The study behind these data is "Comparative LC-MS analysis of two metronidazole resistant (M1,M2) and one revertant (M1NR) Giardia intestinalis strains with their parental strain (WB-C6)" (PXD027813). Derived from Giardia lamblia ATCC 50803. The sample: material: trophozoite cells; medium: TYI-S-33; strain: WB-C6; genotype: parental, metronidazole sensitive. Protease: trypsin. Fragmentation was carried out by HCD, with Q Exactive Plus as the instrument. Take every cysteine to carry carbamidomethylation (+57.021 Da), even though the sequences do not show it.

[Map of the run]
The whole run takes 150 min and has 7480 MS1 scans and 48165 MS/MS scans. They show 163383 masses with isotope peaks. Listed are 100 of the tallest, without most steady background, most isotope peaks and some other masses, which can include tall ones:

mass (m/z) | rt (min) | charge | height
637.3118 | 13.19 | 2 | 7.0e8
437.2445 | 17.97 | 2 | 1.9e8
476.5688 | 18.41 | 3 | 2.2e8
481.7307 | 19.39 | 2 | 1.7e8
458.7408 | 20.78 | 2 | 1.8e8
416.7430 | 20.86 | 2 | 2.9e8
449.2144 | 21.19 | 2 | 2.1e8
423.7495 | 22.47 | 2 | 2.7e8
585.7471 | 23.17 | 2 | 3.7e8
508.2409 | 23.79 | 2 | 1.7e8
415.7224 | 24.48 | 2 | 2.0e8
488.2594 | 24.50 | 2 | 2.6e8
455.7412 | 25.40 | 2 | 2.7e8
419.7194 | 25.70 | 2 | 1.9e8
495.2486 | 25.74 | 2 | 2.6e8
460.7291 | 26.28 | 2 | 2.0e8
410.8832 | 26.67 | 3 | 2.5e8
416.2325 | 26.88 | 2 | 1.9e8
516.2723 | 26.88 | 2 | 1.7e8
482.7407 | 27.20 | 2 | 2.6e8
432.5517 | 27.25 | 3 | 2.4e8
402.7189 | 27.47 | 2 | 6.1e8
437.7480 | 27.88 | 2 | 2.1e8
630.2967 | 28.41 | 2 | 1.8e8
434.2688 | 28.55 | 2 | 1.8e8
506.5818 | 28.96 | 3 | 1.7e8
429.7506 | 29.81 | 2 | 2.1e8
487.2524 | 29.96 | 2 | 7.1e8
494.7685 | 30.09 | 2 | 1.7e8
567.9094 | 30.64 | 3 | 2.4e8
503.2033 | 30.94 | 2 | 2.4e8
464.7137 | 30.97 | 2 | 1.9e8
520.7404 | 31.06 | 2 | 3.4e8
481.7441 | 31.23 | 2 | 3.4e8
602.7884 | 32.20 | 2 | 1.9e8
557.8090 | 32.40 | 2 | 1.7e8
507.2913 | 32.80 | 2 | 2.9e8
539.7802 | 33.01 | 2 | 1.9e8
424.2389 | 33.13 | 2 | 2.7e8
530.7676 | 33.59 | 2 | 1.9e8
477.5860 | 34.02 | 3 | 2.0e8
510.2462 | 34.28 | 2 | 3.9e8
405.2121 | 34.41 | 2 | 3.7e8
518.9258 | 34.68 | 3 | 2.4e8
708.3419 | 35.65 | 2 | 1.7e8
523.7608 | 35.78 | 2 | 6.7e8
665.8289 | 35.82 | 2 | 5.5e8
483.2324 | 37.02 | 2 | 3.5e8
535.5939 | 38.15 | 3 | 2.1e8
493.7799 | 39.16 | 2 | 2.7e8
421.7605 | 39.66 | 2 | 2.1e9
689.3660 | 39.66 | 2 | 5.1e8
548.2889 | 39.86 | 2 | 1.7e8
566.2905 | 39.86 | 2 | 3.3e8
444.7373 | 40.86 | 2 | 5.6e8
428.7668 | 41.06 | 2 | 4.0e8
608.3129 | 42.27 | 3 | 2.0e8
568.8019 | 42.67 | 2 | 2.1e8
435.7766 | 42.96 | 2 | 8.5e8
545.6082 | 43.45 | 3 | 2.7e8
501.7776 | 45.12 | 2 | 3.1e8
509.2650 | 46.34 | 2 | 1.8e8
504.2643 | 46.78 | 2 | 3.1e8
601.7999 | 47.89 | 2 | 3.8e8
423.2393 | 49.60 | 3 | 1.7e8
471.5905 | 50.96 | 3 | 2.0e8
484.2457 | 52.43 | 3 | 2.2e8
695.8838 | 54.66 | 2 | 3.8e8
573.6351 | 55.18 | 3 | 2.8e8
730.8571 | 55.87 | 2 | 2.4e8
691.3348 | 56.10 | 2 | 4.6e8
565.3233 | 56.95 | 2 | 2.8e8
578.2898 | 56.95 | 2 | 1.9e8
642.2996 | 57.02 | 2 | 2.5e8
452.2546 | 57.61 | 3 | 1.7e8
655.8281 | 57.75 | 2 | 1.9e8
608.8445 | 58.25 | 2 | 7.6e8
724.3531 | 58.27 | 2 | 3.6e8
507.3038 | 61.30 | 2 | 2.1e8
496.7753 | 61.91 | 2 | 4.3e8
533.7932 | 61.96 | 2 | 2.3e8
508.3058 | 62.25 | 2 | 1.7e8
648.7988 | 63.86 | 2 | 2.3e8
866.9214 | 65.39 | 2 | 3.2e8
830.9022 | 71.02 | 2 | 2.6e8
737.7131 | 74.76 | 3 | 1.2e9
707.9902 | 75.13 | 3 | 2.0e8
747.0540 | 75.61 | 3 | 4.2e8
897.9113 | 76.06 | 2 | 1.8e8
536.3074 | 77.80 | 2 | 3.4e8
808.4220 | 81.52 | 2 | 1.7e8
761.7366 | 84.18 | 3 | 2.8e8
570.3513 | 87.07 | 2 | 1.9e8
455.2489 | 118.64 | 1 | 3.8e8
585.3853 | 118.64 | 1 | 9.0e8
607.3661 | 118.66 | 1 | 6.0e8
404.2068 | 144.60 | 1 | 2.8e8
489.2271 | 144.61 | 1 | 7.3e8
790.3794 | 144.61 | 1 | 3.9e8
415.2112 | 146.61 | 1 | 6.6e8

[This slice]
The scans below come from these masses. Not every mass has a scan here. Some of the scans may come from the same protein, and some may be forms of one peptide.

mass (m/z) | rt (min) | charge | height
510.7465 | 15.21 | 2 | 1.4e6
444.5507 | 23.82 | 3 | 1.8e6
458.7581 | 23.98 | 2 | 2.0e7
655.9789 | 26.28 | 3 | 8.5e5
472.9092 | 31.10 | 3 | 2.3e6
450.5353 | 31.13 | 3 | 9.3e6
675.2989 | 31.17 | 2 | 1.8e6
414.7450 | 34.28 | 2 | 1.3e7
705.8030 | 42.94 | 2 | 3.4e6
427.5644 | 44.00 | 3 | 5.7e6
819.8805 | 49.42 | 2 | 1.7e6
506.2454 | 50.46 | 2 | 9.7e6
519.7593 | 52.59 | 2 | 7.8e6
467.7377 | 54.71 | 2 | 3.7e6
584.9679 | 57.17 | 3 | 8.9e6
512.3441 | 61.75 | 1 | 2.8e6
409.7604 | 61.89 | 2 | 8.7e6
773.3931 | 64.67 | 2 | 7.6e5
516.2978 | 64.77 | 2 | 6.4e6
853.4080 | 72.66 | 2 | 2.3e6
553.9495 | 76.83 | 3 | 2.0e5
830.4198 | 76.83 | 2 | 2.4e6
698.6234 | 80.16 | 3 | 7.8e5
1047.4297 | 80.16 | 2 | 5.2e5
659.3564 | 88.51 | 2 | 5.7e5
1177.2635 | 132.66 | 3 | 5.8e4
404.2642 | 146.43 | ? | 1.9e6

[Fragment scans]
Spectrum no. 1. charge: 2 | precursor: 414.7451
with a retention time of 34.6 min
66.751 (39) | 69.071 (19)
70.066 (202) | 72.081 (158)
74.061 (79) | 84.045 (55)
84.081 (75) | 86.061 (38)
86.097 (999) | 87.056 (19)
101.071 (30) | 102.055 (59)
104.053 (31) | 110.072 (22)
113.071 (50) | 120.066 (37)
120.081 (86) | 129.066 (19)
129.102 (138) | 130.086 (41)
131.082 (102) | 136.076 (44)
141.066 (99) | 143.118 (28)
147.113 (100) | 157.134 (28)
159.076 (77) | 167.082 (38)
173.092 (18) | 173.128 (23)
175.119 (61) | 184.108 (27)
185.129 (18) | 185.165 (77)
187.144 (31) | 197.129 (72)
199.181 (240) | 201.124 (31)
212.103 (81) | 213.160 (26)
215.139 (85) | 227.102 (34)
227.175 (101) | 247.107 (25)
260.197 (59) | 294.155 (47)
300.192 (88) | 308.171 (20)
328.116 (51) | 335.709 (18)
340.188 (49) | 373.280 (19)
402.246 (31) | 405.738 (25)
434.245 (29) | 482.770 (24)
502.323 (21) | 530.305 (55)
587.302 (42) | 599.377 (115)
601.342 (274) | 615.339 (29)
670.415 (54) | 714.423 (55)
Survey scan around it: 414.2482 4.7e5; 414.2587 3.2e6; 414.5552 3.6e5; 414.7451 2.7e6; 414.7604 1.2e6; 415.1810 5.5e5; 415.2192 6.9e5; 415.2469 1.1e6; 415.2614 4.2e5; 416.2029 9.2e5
Peptide: GTAPELLK
Certainty: 0.99
Ions assigned: 70.066 [P immonium]; 74.061 [T immonium]; 84.045 [E-H2O immonium]; 84.081 [K-NH3 immonium]; 86.097 [L/I immonium]; 102.055 [E immonium]; 129.102 [y1-H2O+]; 130.086 [y1-NH3+]; 131.082 [a2+]; 141.066 [b2-H2O+]; 147.113 [y1+]; 159.076 [b2+]; 173.092 [int. TA]; 212.103 [b3-H2O+]; 227.102 [int. PE]; 260.197 [y2+]; 300.192 [y5++]; 335.709 [y6++]; 340.188 [int. PEL]; 373.280 [y3+]; 405.738 [prec-H2O++]; 502.323 [y4+]; 599.377 [y5+]; 670.415 [y6+]
Another precursor seems to contribute: ILAQLNR (2+, m/z 414.26): 175.119 [y1+]; 227.175 [b2+]; 402.246 [y3+]; 530.305 [y4+]; 601.342 [y5+]; 714.423 [y6+]

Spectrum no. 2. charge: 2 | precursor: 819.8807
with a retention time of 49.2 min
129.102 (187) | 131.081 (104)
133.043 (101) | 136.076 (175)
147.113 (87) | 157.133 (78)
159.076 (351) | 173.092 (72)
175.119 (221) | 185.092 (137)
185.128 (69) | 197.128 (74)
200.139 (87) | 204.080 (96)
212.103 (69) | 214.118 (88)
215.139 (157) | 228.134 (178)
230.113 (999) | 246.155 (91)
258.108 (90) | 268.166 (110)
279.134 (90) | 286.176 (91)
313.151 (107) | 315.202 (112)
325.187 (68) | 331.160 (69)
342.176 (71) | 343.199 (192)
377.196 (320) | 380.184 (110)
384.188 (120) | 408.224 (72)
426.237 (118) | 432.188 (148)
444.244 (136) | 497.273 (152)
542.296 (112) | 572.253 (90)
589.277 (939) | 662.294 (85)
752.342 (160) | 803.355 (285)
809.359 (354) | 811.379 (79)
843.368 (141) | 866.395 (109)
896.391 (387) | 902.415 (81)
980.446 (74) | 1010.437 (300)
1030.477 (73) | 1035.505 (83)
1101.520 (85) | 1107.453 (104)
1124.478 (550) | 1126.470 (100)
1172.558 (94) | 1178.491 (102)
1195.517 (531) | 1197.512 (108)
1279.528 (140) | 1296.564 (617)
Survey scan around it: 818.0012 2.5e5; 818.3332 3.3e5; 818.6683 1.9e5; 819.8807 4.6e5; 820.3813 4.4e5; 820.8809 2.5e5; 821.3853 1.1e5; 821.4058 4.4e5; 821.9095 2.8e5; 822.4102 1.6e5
Peptide: SAALTANNSGYPDMAR
Certainty: 0.99
Ions assigned: 131.081 [a2+]; 136.076 [Y immonium]; 157.133 [int. AL-CO]; 159.076 [b2+]; 173.092 [int. TA]; 175.119 [y1+]; 185.128 [int. AL]; 197.128 [int. LT-H2O]; 212.103 [b3-H2O+]; 215.139 [int. LT]; 230.113 [b3+]; 246.155 [y2+]; 268.166 [int. ALT-H2O]; 286.176 [int. ALT]; 315.202 [a4+]; 325.187 [b4-H2O+]; 343.199 [b4+]; 377.196 [y3+]; 426.237 [b5-H2O+]; 444.244 [b5+]; 497.273 [b6-H2O+]; 572.253 [y5-NH3+]; 589.277 [y5+]; 752.342 [y6+]; 809.359 [y7+]; 896.391 [y8+]; 1010.437 [y9+]; 1107.453 [y10-NH3+]; 1124.478 [y10+]; 1178.491 [y11-NH3+]; 1195.517 [y11+]; 1279.528 [y12-NH3+]; 1296.564 [y12+]

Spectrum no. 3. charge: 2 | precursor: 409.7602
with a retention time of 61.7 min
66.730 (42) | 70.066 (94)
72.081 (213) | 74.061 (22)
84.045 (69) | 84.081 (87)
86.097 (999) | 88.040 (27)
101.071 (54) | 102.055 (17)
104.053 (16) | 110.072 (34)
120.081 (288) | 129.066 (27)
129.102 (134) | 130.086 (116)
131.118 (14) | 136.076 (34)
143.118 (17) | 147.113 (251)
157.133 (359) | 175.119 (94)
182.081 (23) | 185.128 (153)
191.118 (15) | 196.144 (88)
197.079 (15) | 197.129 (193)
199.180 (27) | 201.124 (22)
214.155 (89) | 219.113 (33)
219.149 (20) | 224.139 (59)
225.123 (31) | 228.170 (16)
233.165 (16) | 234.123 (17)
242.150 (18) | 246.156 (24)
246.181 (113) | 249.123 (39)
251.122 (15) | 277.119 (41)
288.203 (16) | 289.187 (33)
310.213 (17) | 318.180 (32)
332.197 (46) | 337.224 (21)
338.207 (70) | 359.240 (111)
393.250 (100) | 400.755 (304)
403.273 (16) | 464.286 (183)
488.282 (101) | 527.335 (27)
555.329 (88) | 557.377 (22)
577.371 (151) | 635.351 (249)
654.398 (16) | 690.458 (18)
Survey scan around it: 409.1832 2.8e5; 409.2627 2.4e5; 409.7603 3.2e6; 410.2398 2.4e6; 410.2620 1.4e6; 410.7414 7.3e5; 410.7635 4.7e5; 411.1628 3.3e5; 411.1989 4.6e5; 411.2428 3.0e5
Peptide: QLLAFVK
Certainty: 0.99
Ions assigned: 72.081 [V immonium]; 84.045 [Q-NH3 immonium]; 84.081 [K-NH3 immonium]; 86.097 [L/I immonium]; 101.071 [a1+]; 120.081 [F immonium]; 129.102 [y1-H2O+]; 130.086 [y1-NH3+]; 147.113 [y1+]; 157.133 [int. LA-CO]; 185.128 [int. LA]; 191.118 [int. AF-CO]; 214.155 [a2+]; 219.113 [int. AF]; 224.139 [b2-H2O+]; 225.123 [b2-NH3+]; 228.170 [y2-H2O+]; 242.150 [b2+]; 246.181 [y2+]; 289.187 [y5++]; 318.180 [int. AFV]; 332.197 [int. LAF]; 337.224 [b3-H2O+]; 338.207 [b3-NH3+]; 393.250 [y3+]; 400.755 [prec-H2O++]; 464.286 [y4+]; 555.329 [b5-H2O+]; 577.371 [y5+]; 654.398 [b6-H2O+]; 690.458 [y6+]

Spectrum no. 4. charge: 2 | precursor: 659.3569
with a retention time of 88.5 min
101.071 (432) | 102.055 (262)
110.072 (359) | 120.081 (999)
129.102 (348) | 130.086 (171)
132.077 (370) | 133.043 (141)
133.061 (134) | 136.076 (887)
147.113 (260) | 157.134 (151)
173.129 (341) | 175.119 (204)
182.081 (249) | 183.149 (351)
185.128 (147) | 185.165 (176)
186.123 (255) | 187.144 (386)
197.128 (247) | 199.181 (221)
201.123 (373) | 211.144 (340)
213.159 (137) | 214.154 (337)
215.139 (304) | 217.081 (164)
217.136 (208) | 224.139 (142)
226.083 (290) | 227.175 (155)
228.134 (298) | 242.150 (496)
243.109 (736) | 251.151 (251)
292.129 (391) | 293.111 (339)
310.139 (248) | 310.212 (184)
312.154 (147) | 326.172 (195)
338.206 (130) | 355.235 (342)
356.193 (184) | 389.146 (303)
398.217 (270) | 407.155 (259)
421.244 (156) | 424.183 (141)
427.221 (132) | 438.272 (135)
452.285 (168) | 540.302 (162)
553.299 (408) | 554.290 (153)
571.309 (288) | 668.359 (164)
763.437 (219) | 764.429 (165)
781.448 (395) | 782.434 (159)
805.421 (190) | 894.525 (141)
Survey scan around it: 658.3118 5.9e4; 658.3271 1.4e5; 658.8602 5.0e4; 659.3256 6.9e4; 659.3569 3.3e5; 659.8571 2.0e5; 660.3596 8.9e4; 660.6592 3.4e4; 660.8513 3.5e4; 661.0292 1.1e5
Peptide: QLITDPIINQY
Certainty: 0.99
Ions assigned: 101.071 [a1+]; 136.076 [Y immonium]; 182.081 [y1+]; 214.154 [a2+]; 224.139 [b2-H2O+]; 242.150 [b2+]; 292.129 [y2-H2O+]; 293.111 [y2-NH3+]; 310.139 [y2+]; 326.172 [int. DPI]; 338.206 [b3-NH3+]; 355.235 [b3+]; 356.193 [int. INQ]; 407.155 [y3-NH3+]; 424.183 [y3+]; 427.221 [int. ITDP]; 438.272 [b4-H2O+]; 553.299 [b5-H2O+]; 554.290 [b5-NH3+]; 571.309 [b5+]; 668.359 [b6+]; 763.437 [b7-H2O+]; 764.429 [b7-NH3+]; 781.448 [b7+]; 894.525 [b8+]

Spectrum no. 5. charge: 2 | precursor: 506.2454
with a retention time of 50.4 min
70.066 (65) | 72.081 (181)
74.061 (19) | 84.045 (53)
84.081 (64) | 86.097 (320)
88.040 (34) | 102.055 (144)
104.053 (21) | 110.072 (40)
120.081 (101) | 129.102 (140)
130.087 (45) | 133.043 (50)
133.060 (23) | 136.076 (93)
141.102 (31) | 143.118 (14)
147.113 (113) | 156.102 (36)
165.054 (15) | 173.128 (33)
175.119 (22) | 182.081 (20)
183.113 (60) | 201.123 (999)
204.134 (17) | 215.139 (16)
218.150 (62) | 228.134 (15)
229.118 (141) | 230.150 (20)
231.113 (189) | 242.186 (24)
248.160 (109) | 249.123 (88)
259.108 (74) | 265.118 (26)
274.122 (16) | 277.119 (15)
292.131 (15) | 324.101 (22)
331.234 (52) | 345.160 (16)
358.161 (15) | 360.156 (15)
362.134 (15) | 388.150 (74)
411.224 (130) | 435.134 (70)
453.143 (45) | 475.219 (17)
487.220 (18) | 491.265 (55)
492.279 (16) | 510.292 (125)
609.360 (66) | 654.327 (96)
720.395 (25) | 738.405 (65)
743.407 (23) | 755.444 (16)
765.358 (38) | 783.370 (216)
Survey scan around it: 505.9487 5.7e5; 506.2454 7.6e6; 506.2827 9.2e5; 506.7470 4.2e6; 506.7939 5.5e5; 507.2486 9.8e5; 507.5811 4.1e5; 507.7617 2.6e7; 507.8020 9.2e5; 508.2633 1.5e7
Peptide: DIEYCLAK
Certainty: 0.99
Ions assigned: 84.045 [E-H2O immonium]; 84.081 [K-NH3 immonium]; 86.097 [L/I immonium]; 88.040 [a1+]; 102.055 [E immonium]; 129.102 [y1-H2O+]; 130.087 [y1-NH3+]; 133.043 [C(cam) immonium]; 136.076 [Y immonium]; 147.113 [y1+]; 201.123 [a2+]; 218.150 [y2+]; 229.118 [b2+]; 274.122 [int. CL]; 324.101 [int. YC]; 331.234 [y3+]; 345.160 [int. CLA]; 358.161 [b3+]; 435.134 [int. EYC-H2O]; 453.143 [int. EYC]; 491.265 [y4+]; 654.327 [y5+]; 765.358 [y6-H2O+]; 783.370 [y6+]

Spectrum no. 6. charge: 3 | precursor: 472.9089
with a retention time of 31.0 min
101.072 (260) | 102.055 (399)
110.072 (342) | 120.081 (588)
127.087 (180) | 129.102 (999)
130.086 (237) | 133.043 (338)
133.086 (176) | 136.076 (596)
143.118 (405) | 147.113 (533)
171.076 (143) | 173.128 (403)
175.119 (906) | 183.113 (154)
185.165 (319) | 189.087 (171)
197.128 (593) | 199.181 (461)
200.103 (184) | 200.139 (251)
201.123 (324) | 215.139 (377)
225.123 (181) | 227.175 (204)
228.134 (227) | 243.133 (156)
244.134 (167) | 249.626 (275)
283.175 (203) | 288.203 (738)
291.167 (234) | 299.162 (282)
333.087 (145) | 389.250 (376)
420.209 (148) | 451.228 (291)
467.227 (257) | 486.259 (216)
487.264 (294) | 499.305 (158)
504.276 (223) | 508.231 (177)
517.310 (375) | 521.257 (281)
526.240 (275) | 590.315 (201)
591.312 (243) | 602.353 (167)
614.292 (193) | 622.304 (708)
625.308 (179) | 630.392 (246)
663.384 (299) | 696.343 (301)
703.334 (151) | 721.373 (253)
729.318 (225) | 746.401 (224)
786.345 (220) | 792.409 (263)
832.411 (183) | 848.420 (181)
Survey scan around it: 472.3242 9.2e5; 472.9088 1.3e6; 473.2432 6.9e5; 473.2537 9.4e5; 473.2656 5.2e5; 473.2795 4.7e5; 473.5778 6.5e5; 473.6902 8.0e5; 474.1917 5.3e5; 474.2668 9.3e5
Peptide: PGHSFVAVTTEGSK
Certainty: 0.99
Ions assigned: 102.055 [E immonium]; 110.072 [H immonium]; 120.081 [F immonium]; 127.087 [a2+]; 129.102 [y1-H2O+]; 130.086 [y1-NH3+]; 147.113 [y1+]; 291.167 [y3+]; 420.209 [y4+]; 508.231 [b5-H2O+]; 521.257 [y5+]; 526.240 [b5+]; 622.304 [y6+]; 625.308 [b6+]; 696.343 [b7+]; 721.373 [y7+]; 792.409 [y8+]

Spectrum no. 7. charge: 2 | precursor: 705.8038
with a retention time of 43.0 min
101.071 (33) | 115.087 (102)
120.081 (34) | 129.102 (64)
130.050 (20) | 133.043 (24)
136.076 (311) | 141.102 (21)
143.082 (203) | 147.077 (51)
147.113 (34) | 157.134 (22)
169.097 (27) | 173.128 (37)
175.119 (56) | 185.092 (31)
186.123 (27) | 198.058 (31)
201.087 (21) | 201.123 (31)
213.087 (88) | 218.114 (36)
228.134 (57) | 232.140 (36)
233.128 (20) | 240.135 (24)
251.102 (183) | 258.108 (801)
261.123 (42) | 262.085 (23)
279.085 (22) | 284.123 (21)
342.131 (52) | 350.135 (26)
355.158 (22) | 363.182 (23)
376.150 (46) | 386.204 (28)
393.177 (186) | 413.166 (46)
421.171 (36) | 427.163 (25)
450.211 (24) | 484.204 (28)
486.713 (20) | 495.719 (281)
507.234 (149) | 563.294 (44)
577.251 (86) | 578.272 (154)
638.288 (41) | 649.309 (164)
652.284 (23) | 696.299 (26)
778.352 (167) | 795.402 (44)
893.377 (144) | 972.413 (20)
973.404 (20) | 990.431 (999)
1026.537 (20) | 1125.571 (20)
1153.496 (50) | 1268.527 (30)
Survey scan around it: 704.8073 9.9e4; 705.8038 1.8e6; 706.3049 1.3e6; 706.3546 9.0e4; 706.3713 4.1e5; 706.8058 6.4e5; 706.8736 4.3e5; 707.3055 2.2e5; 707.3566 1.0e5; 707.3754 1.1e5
Peptide: AADYPDEAAGSMGR
Certainty: 0.99
Ions assigned: 115.087 [a2+]; 136.076 [Y immonium]; 143.082 [b2+]; 175.119 [y1+]; 185.092 [int. PD-CO]; 201.087 [int. EA]; 213.087 [int. PD]; 232.140 [y2+]; 233.128 [int. YP-CO]; 258.108 [b3+]; 261.123 [int. YP]; 342.131 [int. PDE]; 350.135 [int. ADY]; 363.182 [y3+]; 376.150 [int. DYP]; 393.177 [a4+]; 413.166 [int. PDEA]; 421.171 [b4+]; 450.211 [y4+]; 484.204 [int. PDEAA]; 486.713 [y10-H2O++]; 495.719 [y10++]; 507.234 [y5+]; 577.251 [y11++]; 578.272 [y6+]; 649.309 [y7+]; 778.352 [y8+]; 893.377 [y9+]; 972.413 [y10-H2O+]; 973.404 [y10-NH3+]; 990.431 [y10+]; 1153.496 [y11+]; 1268.527 [y12+]

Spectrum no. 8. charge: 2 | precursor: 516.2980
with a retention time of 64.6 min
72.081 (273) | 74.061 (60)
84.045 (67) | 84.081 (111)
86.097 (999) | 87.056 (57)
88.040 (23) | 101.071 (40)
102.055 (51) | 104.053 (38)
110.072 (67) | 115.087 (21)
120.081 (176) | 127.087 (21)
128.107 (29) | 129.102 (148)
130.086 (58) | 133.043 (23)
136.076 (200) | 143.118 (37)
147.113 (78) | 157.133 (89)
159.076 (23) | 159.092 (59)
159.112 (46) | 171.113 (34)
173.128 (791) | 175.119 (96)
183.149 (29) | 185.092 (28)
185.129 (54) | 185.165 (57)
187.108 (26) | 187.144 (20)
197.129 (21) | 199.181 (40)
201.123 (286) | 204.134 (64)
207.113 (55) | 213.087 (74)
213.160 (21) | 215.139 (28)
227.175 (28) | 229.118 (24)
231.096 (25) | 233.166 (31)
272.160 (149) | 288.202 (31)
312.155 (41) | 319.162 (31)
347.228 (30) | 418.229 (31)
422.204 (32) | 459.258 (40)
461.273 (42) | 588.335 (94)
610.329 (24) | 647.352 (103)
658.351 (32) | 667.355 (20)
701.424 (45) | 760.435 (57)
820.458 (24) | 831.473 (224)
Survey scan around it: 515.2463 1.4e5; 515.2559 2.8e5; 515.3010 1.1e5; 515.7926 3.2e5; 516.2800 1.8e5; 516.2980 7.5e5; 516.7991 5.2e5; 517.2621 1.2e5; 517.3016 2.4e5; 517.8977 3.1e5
Peptide: SIALWNTVK
Certainty: 0.99
Ions assigned: 72.081 [V immonium]; 74.061 [T immonium]; 84.081 [K-NH3 immonium]; 86.097 [L/I immonium]; 87.056 [N immonium]; 129.102 [y1-H2O+]; 130.086 [y1-NH3+]; 147.113 [y1+]; 157.133 [int. IA-CO]; 159.092 [W immonium]; 173.128 [a2+]; 185.129 [int. IA]; 201.123 [b2+]; 272.160 [b3+]; 347.228 [y3+]; 461.273 [y4+]; 647.352 [y5+]; 667.355 [b6-H2O+]; 760.435 [y6+]; 831.473 [y7+]

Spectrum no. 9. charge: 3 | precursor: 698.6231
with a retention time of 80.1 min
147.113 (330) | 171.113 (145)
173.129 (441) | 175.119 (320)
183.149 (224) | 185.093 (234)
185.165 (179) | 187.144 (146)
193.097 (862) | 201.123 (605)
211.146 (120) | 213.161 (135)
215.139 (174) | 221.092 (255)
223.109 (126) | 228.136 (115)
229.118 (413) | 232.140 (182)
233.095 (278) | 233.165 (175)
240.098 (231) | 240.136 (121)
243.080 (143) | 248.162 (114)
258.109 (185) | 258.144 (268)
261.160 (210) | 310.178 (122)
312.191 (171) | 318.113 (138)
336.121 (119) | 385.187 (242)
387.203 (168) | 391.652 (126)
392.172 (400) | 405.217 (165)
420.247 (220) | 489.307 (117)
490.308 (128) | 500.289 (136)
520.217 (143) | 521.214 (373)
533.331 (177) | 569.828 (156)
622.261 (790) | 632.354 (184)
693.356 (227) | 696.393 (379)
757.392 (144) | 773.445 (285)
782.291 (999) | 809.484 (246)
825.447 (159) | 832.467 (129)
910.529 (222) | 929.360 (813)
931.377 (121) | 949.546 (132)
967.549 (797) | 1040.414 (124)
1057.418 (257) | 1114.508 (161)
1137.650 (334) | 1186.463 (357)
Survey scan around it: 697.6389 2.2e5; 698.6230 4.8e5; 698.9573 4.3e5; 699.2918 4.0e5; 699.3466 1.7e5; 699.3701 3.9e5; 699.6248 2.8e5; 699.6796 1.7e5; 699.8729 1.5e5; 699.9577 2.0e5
Peptide: GYDDSISAVEQFCTECGR
Certainty: 0.99
Ions assigned: 175.119 [y1+]; 193.097 [a2+]; 221.092 [b2+]; 232.140 [y2+]; 240.136 [int. SAV-H2O]; 258.144 [int. SAV]; 336.121 [b3+]; 391.652 [y6++]; 392.172 [y3+]; 521.214 [y4+]; 622.261 [y5+]; 782.291 [y6+]; 929.360 [y7+]; 1057.418 [y8+]; 1186.463 [y9+]
Another precursor seems to contribute: EMGLGTLYISSVK (2+, m/z 699.37): 147.113 [y1+]; 318.113 [b3+]; 420.247 [y4+]; 533.331 [y5+]; 696.393 [y6+]; 910.529 [y8+]; 967.549 [y9+]; 1137.650 [y11+]

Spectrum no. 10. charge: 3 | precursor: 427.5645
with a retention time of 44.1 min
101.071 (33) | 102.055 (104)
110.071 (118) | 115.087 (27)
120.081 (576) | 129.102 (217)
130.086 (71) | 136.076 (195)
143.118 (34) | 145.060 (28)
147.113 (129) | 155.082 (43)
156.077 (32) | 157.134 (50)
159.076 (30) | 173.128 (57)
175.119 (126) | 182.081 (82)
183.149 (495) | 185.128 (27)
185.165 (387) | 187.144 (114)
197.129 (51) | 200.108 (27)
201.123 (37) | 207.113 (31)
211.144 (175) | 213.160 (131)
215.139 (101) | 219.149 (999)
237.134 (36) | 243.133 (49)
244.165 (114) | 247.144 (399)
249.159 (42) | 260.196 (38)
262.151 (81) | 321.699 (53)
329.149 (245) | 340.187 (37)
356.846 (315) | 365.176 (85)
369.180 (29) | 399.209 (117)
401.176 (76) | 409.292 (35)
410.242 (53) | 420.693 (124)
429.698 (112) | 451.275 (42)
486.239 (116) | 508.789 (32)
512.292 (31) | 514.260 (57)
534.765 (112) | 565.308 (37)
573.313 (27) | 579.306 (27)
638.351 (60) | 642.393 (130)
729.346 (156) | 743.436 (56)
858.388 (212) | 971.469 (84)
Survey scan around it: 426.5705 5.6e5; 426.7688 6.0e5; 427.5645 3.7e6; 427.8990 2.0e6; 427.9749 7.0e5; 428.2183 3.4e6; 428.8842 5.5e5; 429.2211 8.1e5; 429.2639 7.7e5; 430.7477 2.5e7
Peptide: LVPLEGCIHSR
Certainty: 0.99
Ions assigned: 102.055 [E immonium]; 110.071 [H immonium]; 175.119 [y1+]; 185.165 [a2+]; 200.108 [y3++]; 213.160 [b2+]; 262.151 [y2+]; 340.187 [int. PLE]; 356.846 [y9+++]; 365.176 [y6++]; 399.209 [y3+]; 420.693 [y7-H2O++]; 429.698 [y7++]; 486.239 [y8++]; 512.292 [y4+]; 534.765 [y9++]; 729.346 [y6+]; 858.388 [y7+]; 971.469 [y8+]

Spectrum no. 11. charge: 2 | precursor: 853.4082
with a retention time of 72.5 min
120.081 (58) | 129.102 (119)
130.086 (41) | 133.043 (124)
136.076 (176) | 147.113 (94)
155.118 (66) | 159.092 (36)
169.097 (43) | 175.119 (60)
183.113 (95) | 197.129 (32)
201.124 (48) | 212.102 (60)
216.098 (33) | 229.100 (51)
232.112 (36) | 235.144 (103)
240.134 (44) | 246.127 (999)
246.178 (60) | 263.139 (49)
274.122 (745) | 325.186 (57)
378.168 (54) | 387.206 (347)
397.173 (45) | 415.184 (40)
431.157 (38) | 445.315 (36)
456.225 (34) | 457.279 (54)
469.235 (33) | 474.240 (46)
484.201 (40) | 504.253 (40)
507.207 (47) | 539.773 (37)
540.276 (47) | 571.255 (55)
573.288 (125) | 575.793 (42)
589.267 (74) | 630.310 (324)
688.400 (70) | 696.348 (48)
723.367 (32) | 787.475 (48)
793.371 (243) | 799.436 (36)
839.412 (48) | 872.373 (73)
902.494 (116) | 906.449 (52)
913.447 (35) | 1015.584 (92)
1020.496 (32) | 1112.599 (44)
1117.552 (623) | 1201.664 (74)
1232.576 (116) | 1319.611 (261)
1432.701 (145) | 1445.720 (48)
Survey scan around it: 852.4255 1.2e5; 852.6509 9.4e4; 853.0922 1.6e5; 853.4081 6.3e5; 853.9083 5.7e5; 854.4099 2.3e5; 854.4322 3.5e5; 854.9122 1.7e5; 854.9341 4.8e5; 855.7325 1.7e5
Peptide: CLLSDPNIYGPDDVK
Certainty: 0.99
Ions assigned: 129.102 [y1-H2O+]; 130.086 [y1-NH3+]; 133.043 [a1+]; 136.076 [Y immonium]; 147.113 [y1+]; 183.113 [int. LS-H2O]; 201.124 [int. LS]; 212.102 [int. PN]; 246.127 [a2+]; 246.178 [y2+]; 274.122 [b2+]; 325.186 [int. PNI]; 387.206 [b3+]; 456.225 [b4-H2O+]; 474.240 [b4+]; 571.255 [b5-H2O+]; 573.288 [y5+]; 589.267 [b5+]; 630.310 [y6+]; 793.371 [y7+]; 906.449 [y8+]; 913.447 [b8+]; 1020.496 [y9+]; 1117.552 [y10+]; 1232.576 [y11+]; 1319.611 [y12+]; 1432.701 [y13+]

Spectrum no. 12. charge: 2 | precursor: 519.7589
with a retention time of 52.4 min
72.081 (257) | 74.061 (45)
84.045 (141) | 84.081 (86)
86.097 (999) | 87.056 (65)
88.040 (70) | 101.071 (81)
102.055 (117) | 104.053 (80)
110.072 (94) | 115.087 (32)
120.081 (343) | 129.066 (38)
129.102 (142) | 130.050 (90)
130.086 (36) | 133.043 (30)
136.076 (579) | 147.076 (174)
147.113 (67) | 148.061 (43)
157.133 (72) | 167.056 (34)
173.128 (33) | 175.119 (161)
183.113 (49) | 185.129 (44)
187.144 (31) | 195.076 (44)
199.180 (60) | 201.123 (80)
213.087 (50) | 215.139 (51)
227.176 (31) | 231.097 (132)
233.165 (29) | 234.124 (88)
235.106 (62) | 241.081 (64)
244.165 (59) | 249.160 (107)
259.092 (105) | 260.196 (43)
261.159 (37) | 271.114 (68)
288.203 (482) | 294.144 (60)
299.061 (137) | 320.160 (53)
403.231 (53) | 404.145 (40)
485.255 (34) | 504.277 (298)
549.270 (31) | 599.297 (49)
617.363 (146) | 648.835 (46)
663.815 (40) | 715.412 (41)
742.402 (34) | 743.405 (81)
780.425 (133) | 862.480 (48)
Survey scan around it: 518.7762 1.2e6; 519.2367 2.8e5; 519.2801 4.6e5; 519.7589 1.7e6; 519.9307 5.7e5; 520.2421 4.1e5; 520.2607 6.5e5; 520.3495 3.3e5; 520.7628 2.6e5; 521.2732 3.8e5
Peptide: EEYITDLR
Certainty: 0.99
Ions assigned: 74.061 [T immonium]; 84.045 [E-H2O immonium]; 86.097 [L/I immonium]; 88.040 [D immonium]; 102.055 [a1+]; 136.076 [Y immonium]; 175.119 [y1+]; 187.144 [int. IT-CO]; 215.139 [int. IT]; 231.097 [a2+]; 241.081 [b2-H2O+]; 259.092 [b2+]; 288.203 [y2+]; 403.231 [y3+]; 404.145 [b3-H2O+]; 504.277 [y4+]; 617.363 [y5+]; 780.425 [y6+]

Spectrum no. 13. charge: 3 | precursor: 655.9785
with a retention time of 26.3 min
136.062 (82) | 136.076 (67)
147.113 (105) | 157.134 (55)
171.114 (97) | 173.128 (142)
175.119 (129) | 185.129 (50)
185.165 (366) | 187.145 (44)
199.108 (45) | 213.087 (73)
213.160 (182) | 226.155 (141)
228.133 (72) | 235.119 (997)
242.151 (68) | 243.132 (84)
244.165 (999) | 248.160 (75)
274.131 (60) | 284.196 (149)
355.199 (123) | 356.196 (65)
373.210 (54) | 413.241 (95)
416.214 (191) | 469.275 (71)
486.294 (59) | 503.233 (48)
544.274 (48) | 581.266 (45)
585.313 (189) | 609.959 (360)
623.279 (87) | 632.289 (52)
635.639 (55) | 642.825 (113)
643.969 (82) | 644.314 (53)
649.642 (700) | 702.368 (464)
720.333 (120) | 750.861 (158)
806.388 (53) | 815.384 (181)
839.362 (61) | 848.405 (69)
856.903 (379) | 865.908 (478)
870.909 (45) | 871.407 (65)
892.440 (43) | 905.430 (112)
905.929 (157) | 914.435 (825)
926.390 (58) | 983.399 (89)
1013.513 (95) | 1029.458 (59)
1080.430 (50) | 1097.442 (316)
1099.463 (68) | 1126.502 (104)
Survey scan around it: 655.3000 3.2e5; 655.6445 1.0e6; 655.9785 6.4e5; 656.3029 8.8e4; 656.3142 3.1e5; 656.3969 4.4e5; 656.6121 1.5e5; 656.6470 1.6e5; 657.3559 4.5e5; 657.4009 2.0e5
Peptide: HPTESEDRPVDHYNLR selected as M+1
Certainty: 0.99
Ions assigned: 136.076 [Y immonium]; 171.114 [int. PT-CO]; 175.119 [y1+]; 199.108 [int. PT]; 228.133 [int. NL]; 235.119 [b2+]; 585.313 [y9++]; 609.959 [y15+++]; 623.279 [b11-H2O++]; 632.289 [b11++]; 642.825 [y10++]; 649.642 [prec-H2O+++]; 702.368 [y5+]; 750.861 [y12++]; 815.384 [y13++]; 839.362 [b14++]; 856.903 [y14-H2O++]; 865.908 [y14++]; 905.430 [y15-H2O++]; 905.929 [y15-NH3++]; 914.435 [y15++]; 1013.513 [y8+]

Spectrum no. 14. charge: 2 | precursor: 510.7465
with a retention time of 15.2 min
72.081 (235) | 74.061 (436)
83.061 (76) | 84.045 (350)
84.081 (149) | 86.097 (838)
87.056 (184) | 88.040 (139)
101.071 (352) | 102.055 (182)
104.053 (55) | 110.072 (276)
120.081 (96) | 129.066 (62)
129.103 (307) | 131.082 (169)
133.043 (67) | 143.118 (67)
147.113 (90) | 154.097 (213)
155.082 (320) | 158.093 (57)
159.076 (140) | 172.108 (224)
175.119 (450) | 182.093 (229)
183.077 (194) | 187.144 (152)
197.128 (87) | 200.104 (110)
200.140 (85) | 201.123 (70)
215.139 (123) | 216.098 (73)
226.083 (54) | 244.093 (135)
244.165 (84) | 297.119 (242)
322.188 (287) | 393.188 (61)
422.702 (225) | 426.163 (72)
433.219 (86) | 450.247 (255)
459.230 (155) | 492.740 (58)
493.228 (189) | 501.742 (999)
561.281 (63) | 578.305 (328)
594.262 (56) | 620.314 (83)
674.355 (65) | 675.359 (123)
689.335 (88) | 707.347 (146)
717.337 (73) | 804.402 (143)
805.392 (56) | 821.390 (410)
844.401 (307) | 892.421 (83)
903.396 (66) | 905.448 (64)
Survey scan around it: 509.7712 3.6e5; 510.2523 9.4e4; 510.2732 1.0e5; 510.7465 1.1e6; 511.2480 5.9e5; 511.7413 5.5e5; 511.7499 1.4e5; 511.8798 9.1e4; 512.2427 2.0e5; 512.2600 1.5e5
Peptide: QANEQQFR
Certainty: 0.99
Ions assigned: 84.045 [E-H2O immonium]; 87.056 [N immonium]; 101.071 [a1+]; 102.055 [E immonium]; 120.081 [F immonium]; 158.093 [y1-NH3+]; 172.108 [a2+]; 175.119 [y1+]; 182.093 [b2-H2O+]; 183.077 [b2-NH3+]; 200.104 [b2+]; 216.098 [int. NE-CO]; 226.083 [int. NE-H2O]; 244.093 [int. NE]; 297.119 [b3-NH3+]; 322.188 [y2+]; 426.163 [b4-NH3+]; 433.219 [y3-NH3+]; 450.247 [y3+]; 501.742 [prec-H2O++]; 561.281 [y4-NH3+]; 578.305 [y4+]; 689.335 [y5-H2O+]; 707.347 [y5+]; 821.390 [y6+]; 892.421 [y7+]

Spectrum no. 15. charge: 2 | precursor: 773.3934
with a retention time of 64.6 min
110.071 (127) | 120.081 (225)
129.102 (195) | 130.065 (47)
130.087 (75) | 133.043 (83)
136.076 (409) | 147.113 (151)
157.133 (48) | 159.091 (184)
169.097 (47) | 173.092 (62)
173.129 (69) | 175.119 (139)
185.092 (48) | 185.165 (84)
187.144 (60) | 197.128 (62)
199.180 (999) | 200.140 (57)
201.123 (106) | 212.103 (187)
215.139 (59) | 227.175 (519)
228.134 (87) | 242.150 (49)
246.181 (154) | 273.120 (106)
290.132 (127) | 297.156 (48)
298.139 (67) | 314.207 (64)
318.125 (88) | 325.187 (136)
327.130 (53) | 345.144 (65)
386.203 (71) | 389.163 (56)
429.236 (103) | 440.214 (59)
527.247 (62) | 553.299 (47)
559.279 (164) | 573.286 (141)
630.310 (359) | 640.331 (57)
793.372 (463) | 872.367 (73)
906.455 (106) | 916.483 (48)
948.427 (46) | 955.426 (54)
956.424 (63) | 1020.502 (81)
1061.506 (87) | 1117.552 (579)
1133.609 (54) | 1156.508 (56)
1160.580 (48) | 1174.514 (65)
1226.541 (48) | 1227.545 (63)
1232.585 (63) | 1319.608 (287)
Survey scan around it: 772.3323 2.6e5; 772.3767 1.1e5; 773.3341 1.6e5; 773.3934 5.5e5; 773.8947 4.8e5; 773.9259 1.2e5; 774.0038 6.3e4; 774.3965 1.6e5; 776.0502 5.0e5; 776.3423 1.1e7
Relative to scan 11, this peptide measures about 160.03 Da lighter. Shared peaks include scan 11's y5+, y6+, y7+, y8+, y9+, y10+, y11+ and y12+. Moved by the same mass: that scan's b3+ to 227.175 (b2+ here), b4+ to 314.207 (b3+ here), b5+ to 429.236 (b4+ here).
Peptide: LLSDPNIYGPDDVK
Certainty: 0.99
Ions assigned: 129.102 [y1-H2O+]; 130.087 [y1-NH3+]; 136.076 [Y immonium]; 147.113 [y1+]; 173.129 [int. LS-CO]; 199.180 [a2+]; 200.140 [int. NI-CO]; 201.123 [int. LS]; 212.103 [int. PN]; 227.175 [b2+]; 228.134 [int. NI]; 246.181 [y2+]; 314.207 [b3+]; 325.187 [int. PNI]; 327.130 [int. DPN]; 429.236 [b4+]; 440.214 [int. DPNI]; 559.279 [y10++]; 573.286 [y5+]; 630.310 [y6+]; 640.331 [b6+]; 793.372 [y7+]; 906.455 [y8+]; 916.483 [b8+]; 1020.502 [y9+]; 1117.552 [y10+]; 1232.585 [y11+]; 1319.608 [y12+]

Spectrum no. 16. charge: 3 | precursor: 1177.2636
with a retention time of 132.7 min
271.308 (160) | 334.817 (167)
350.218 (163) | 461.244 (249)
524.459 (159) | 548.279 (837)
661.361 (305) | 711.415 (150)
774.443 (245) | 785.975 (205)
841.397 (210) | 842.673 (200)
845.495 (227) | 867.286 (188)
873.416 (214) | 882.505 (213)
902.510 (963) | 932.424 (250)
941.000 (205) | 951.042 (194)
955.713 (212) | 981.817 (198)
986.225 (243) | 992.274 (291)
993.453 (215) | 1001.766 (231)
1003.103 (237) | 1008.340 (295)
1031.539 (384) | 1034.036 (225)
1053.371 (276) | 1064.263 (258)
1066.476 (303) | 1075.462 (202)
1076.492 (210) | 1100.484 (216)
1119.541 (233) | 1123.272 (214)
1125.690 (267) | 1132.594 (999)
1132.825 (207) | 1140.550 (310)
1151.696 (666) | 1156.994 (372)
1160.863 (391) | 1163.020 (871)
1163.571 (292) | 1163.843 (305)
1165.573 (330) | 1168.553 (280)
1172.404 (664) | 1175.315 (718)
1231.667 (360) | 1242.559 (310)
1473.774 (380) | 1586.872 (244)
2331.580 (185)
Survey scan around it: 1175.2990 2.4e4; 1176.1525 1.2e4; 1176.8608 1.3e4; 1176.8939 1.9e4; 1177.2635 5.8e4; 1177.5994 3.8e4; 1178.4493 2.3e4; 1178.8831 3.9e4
Peptide: GMPTAHFVANTDPASFAQVIELVTEGAILSQGTR selected as M+1
Certainty: 0.90
Ions assigned: 461.244 [y4+]; 548.279 [y5+]; 661.361 [y6+]; 774.443 [y7+]; 841.397 [b8+]; 845.495 [y8+]; 902.510 [y9+]; 1031.539 [y10+]; 1132.594 [y11+]; 1140.550 [b22-H2O++]; 1231.667 [y12+]; 1242.559 [b12+]; 1473.774 [y14+]; 1586.872 [y15+]

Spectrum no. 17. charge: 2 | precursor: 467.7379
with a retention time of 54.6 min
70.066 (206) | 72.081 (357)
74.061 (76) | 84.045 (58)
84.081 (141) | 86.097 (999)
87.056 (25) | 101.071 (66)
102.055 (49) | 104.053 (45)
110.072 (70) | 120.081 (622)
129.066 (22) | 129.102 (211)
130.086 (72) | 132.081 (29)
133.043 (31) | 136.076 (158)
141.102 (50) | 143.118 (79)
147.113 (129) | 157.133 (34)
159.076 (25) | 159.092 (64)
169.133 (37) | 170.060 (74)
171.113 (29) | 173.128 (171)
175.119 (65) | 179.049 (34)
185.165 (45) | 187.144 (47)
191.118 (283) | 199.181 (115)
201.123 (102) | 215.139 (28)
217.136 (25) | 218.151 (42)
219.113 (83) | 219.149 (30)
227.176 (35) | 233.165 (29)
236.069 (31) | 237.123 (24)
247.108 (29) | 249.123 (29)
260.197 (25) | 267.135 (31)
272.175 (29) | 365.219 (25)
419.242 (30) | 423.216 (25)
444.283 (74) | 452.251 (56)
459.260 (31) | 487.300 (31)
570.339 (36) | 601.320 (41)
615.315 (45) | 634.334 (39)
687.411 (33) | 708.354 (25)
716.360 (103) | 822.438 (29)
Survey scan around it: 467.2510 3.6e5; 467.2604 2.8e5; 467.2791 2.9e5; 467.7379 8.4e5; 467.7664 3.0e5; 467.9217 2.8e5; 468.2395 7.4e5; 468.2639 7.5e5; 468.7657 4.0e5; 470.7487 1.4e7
Peptide: AFTYSFAK
Certainty: 0.99
Ions assigned: 74.061 [T immonium]; 84.081 [K-NH3 immonium]; 120.081 [F immonium]; 129.102 [y1-H2O+]; 130.086 [y1-NH3+]; 136.076 [Y immonium]; 147.113 [y1+]; 191.118 [a2+]; 201.123 [y2-NH3+]; 218.151 [y2+]; 219.113 [b2+]; 365.219 [y3+]; 423.216 [y7-H2O++]; 452.251 [y4+]; 615.315 [y5+]; 716.360 [y6+]

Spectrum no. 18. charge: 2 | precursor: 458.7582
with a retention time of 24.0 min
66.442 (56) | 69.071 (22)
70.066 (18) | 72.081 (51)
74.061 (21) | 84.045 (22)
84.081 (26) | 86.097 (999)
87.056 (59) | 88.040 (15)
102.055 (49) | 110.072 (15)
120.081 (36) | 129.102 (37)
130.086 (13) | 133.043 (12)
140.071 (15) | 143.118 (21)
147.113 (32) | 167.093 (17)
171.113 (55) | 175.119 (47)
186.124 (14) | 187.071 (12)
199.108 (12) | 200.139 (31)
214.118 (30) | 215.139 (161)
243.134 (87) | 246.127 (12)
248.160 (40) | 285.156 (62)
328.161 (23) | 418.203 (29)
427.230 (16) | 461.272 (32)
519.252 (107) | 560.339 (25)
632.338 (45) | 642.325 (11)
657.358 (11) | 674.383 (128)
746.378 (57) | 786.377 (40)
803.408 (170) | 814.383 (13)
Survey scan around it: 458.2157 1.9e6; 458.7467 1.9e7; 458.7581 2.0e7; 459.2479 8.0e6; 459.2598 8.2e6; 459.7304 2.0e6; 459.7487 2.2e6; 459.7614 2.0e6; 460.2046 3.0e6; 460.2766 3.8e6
Peptide: LENVNVTK
Certainty: 0.90
Ions assigned: 72.081 [V immonium]; 74.061 [T immonium]; 84.045 [E-H2O immonium]; 84.081 [K-NH3 immonium]; 86.097 [L/I immonium]; 87.056 [N immonium]; 102.055 [E immonium]; 129.102 [y1-H2O+]; 130.086 [y1-NH3+]; 147.113 [y1+]; 186.124 [int. NV-CO]; 214.118 [int. NV]; 215.139 [a2+]; 243.134 [b2+]; 248.160 [y2+]; 328.161 [int. NVN]; 427.230 [int. NVNV]; 461.272 [y4+]; 560.339 [y5+]; 657.358 [y6-NH3+]; 674.383 [y6+]

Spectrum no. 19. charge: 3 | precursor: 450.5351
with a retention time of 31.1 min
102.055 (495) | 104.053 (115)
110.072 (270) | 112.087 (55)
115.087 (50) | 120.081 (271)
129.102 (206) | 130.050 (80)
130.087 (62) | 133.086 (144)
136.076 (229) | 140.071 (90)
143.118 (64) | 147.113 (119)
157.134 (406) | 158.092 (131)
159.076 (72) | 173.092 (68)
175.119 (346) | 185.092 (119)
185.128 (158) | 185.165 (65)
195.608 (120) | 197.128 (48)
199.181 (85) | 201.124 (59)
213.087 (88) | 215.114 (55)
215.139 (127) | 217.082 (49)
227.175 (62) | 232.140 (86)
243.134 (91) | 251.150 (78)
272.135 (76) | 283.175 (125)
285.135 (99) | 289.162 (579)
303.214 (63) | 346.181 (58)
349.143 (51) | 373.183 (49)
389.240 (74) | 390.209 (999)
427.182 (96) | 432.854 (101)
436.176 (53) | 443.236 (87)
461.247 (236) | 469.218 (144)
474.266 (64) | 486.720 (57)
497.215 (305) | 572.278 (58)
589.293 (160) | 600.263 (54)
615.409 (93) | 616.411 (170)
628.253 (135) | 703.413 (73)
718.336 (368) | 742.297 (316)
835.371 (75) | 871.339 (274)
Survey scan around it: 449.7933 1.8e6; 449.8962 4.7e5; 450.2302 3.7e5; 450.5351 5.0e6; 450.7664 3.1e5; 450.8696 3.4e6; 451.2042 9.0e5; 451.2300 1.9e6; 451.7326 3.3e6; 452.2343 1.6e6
Peptide: ETFHMNEATGGR
Certainty: 0.99
Ions assigned: 102.055 [a1+]; 104.053 [M immonium]; 110.072 [H immonium]; 112.087 [R-NH3 immonium]; 120.081 [F immonium]; 158.092 [y1-NH3+]; 159.076 [int. TG]; 173.092 [int. AT]; 175.119 [y1+]; 195.608 [y4++]; 213.087 [b2-H2O+]; 215.114 [y2-NH3+]; 232.140 [y2+]; 272.135 [y3-NH3+]; 285.135 [int. FH]; 289.162 [y3+]; 373.183 [y4-NH3+]; 390.209 [y4+]; 436.176 [b7-H2O++]; 443.236 [y5-H2O+]; 461.247 [y5+]; 486.720 [y9++]; 497.215 [b4-H2O+]; 572.278 [y6-H2O+]; 628.253 [b5-H2O+]; 742.297 [b6-H2O+]; 835.371 [y8+]; 871.339 [b7-H2O+]

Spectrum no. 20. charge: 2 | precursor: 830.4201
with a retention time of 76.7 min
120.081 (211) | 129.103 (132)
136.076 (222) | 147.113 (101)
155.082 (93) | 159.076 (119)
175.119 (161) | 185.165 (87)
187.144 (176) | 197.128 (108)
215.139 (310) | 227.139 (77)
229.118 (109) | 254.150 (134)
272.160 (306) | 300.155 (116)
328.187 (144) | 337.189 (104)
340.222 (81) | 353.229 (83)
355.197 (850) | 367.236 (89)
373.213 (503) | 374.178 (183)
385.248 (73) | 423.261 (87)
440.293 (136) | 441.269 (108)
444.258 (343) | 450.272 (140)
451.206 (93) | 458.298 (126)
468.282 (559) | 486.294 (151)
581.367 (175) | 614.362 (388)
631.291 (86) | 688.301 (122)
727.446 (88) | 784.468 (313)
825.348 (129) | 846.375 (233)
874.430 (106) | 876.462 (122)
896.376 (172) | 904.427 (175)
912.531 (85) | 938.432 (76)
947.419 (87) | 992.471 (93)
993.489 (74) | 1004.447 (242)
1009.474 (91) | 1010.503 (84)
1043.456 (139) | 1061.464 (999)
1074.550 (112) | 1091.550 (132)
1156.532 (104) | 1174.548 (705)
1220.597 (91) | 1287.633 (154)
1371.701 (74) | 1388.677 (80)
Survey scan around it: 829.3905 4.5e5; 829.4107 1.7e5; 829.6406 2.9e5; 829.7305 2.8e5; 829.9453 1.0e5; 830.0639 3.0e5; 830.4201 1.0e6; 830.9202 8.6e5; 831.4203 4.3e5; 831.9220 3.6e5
Peptide: TGLTILGGTGTGEQHAF
Certainty: 0.99
Ions assigned: 120.081 [F immonium]; 159.076 [b2+]; 187.144 [int. LT-CO]; 197.128 [int. LT-H2O]; 215.139 [int. LT]; 254.150 [b3-H2O+]; 272.160 [b3+]; 355.197 [b4-H2O+]; 373.213 [b4+]; 374.178 [y3+]; 385.248 [int. GLTI]; 458.298 [a5+]; 468.282 [b5-H2O+]; 486.294 [b5+]; 581.367 [b6-H2O+]; 631.291 [y5+]; 688.301 [y6+]; 846.375 [y8+]; 947.419 [y9+]; 1004.447 [y10+]; 1043.456 [y11-H2O+]; 1061.464 [y11+]; 1156.532 [y12-H2O+]; 1174.548 [y12+]; 1287.633 [y13+]; 1388.677 [y14+]

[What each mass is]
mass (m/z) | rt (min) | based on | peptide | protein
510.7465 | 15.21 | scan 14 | QANEQQFR | Glucose-6-phosphate isomerase (E2RTY6)
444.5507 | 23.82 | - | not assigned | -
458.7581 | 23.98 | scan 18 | LENVNVTK | Glucose-6-phosphate isomerase (E2RTY6)
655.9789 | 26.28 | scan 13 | HPTESEDRPVDHYNLR selected as M+1 | Glucose-6-phosphate isomerase (E2RTY6)
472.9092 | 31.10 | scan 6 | PGHSFVAVTTEGSK | Glucose-6-phosphate isomerase (E2RTY6)
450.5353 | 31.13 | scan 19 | ETFHMNEATGGR | Glucose-6-phosphate isomerase (E2RTY6)
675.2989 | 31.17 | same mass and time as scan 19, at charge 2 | ETFHMNEATGGR | Glucose-6-phosphate isomerase (E2RTY6)
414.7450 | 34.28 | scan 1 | GTAPELLK | Glucose-6-phosphate isomerase (E2RTY6)
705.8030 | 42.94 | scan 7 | AADYPDEAAGSMGR | Glucose-6-phosphate isomerase (E2RTY6)
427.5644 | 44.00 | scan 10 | LVPLEGCIHSR | Ankyrin repeat protein 1 (A8BZE2)
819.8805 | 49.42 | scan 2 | SAALTANNSGYPDMAR | Ankyrin repeat protein 1 (A8BZE2)
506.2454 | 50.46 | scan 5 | DIEYCLAK | Glucose-6-phosphate isomerase (E2RTY6)
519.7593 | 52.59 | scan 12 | EEYITDLR | Ankyrin repeat protein 1 (A8BZE2)
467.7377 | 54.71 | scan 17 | AFTYSFAK | Glucose-6-phosphate isomerase (E2RTY6)
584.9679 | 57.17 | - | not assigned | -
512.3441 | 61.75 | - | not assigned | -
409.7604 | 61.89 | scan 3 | QLLAFVK | Glucose-6-phosphate isomerase (E2RTY6)
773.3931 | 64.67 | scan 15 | LLSDPNIYGPDDVK | Ankyrin repeat protein 1 (A8BZE2)
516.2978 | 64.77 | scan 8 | SIALWNTVK | Glucose-6-phosphate isomerase (E2RTY6)
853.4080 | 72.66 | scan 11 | CLLSDPNIYGPDDVK | Ankyrin repeat protein 1 (A8BZE2)
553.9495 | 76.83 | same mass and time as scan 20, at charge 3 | TGLTILGGTGTGEQHAF | Glucose-6-phosphate isomerase (E2RTY6)
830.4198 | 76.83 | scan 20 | TGLTILGGTGTGEQHAF | Glucose-6-phosphate isomerase (E2RTY6)
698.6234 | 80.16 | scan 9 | GYDDSISAVEQFCTECGR | Ankyrin repeat protein 1 (A8BZE2)
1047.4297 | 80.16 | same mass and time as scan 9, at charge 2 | GYDDSISAVEQFCTECGR | Ankyrin repeat protein 1 (A8BZE2)
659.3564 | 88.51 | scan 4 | QLITDPIINQY | Ankyrin repeat protein 1 (A8BZE2)
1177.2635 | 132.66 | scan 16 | GMPTAHFVANTDPASFAQVIELVTEGAILSQGTR selected as M+1 | Glucose-6-phosphate isomerase (E2RTY6)
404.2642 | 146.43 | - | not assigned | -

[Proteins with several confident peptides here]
- Scans 1, 3, 5, 6, 7, 8, 13, 14, 16, 17, 18, 19 and 20: 13 peptides of Glucose-6-phosphate isomerase (GL50803_009115, E2RTY6). These scans cover residues 54-77, 90-98, 145-178, 225-238, 242-261, 363-379, 401-421, 491-498, 508-515 and 576-583 of its 584 residues.
- Scans 2, 4, 9, 10, 11, 12 and 15: 7 peptides of Ankyrin repeat protein 1 (GL50803_0017046, A8BZE2). These scans cover residues 145-175, 484-494, 611-621 and 649-674 of its 680 residues.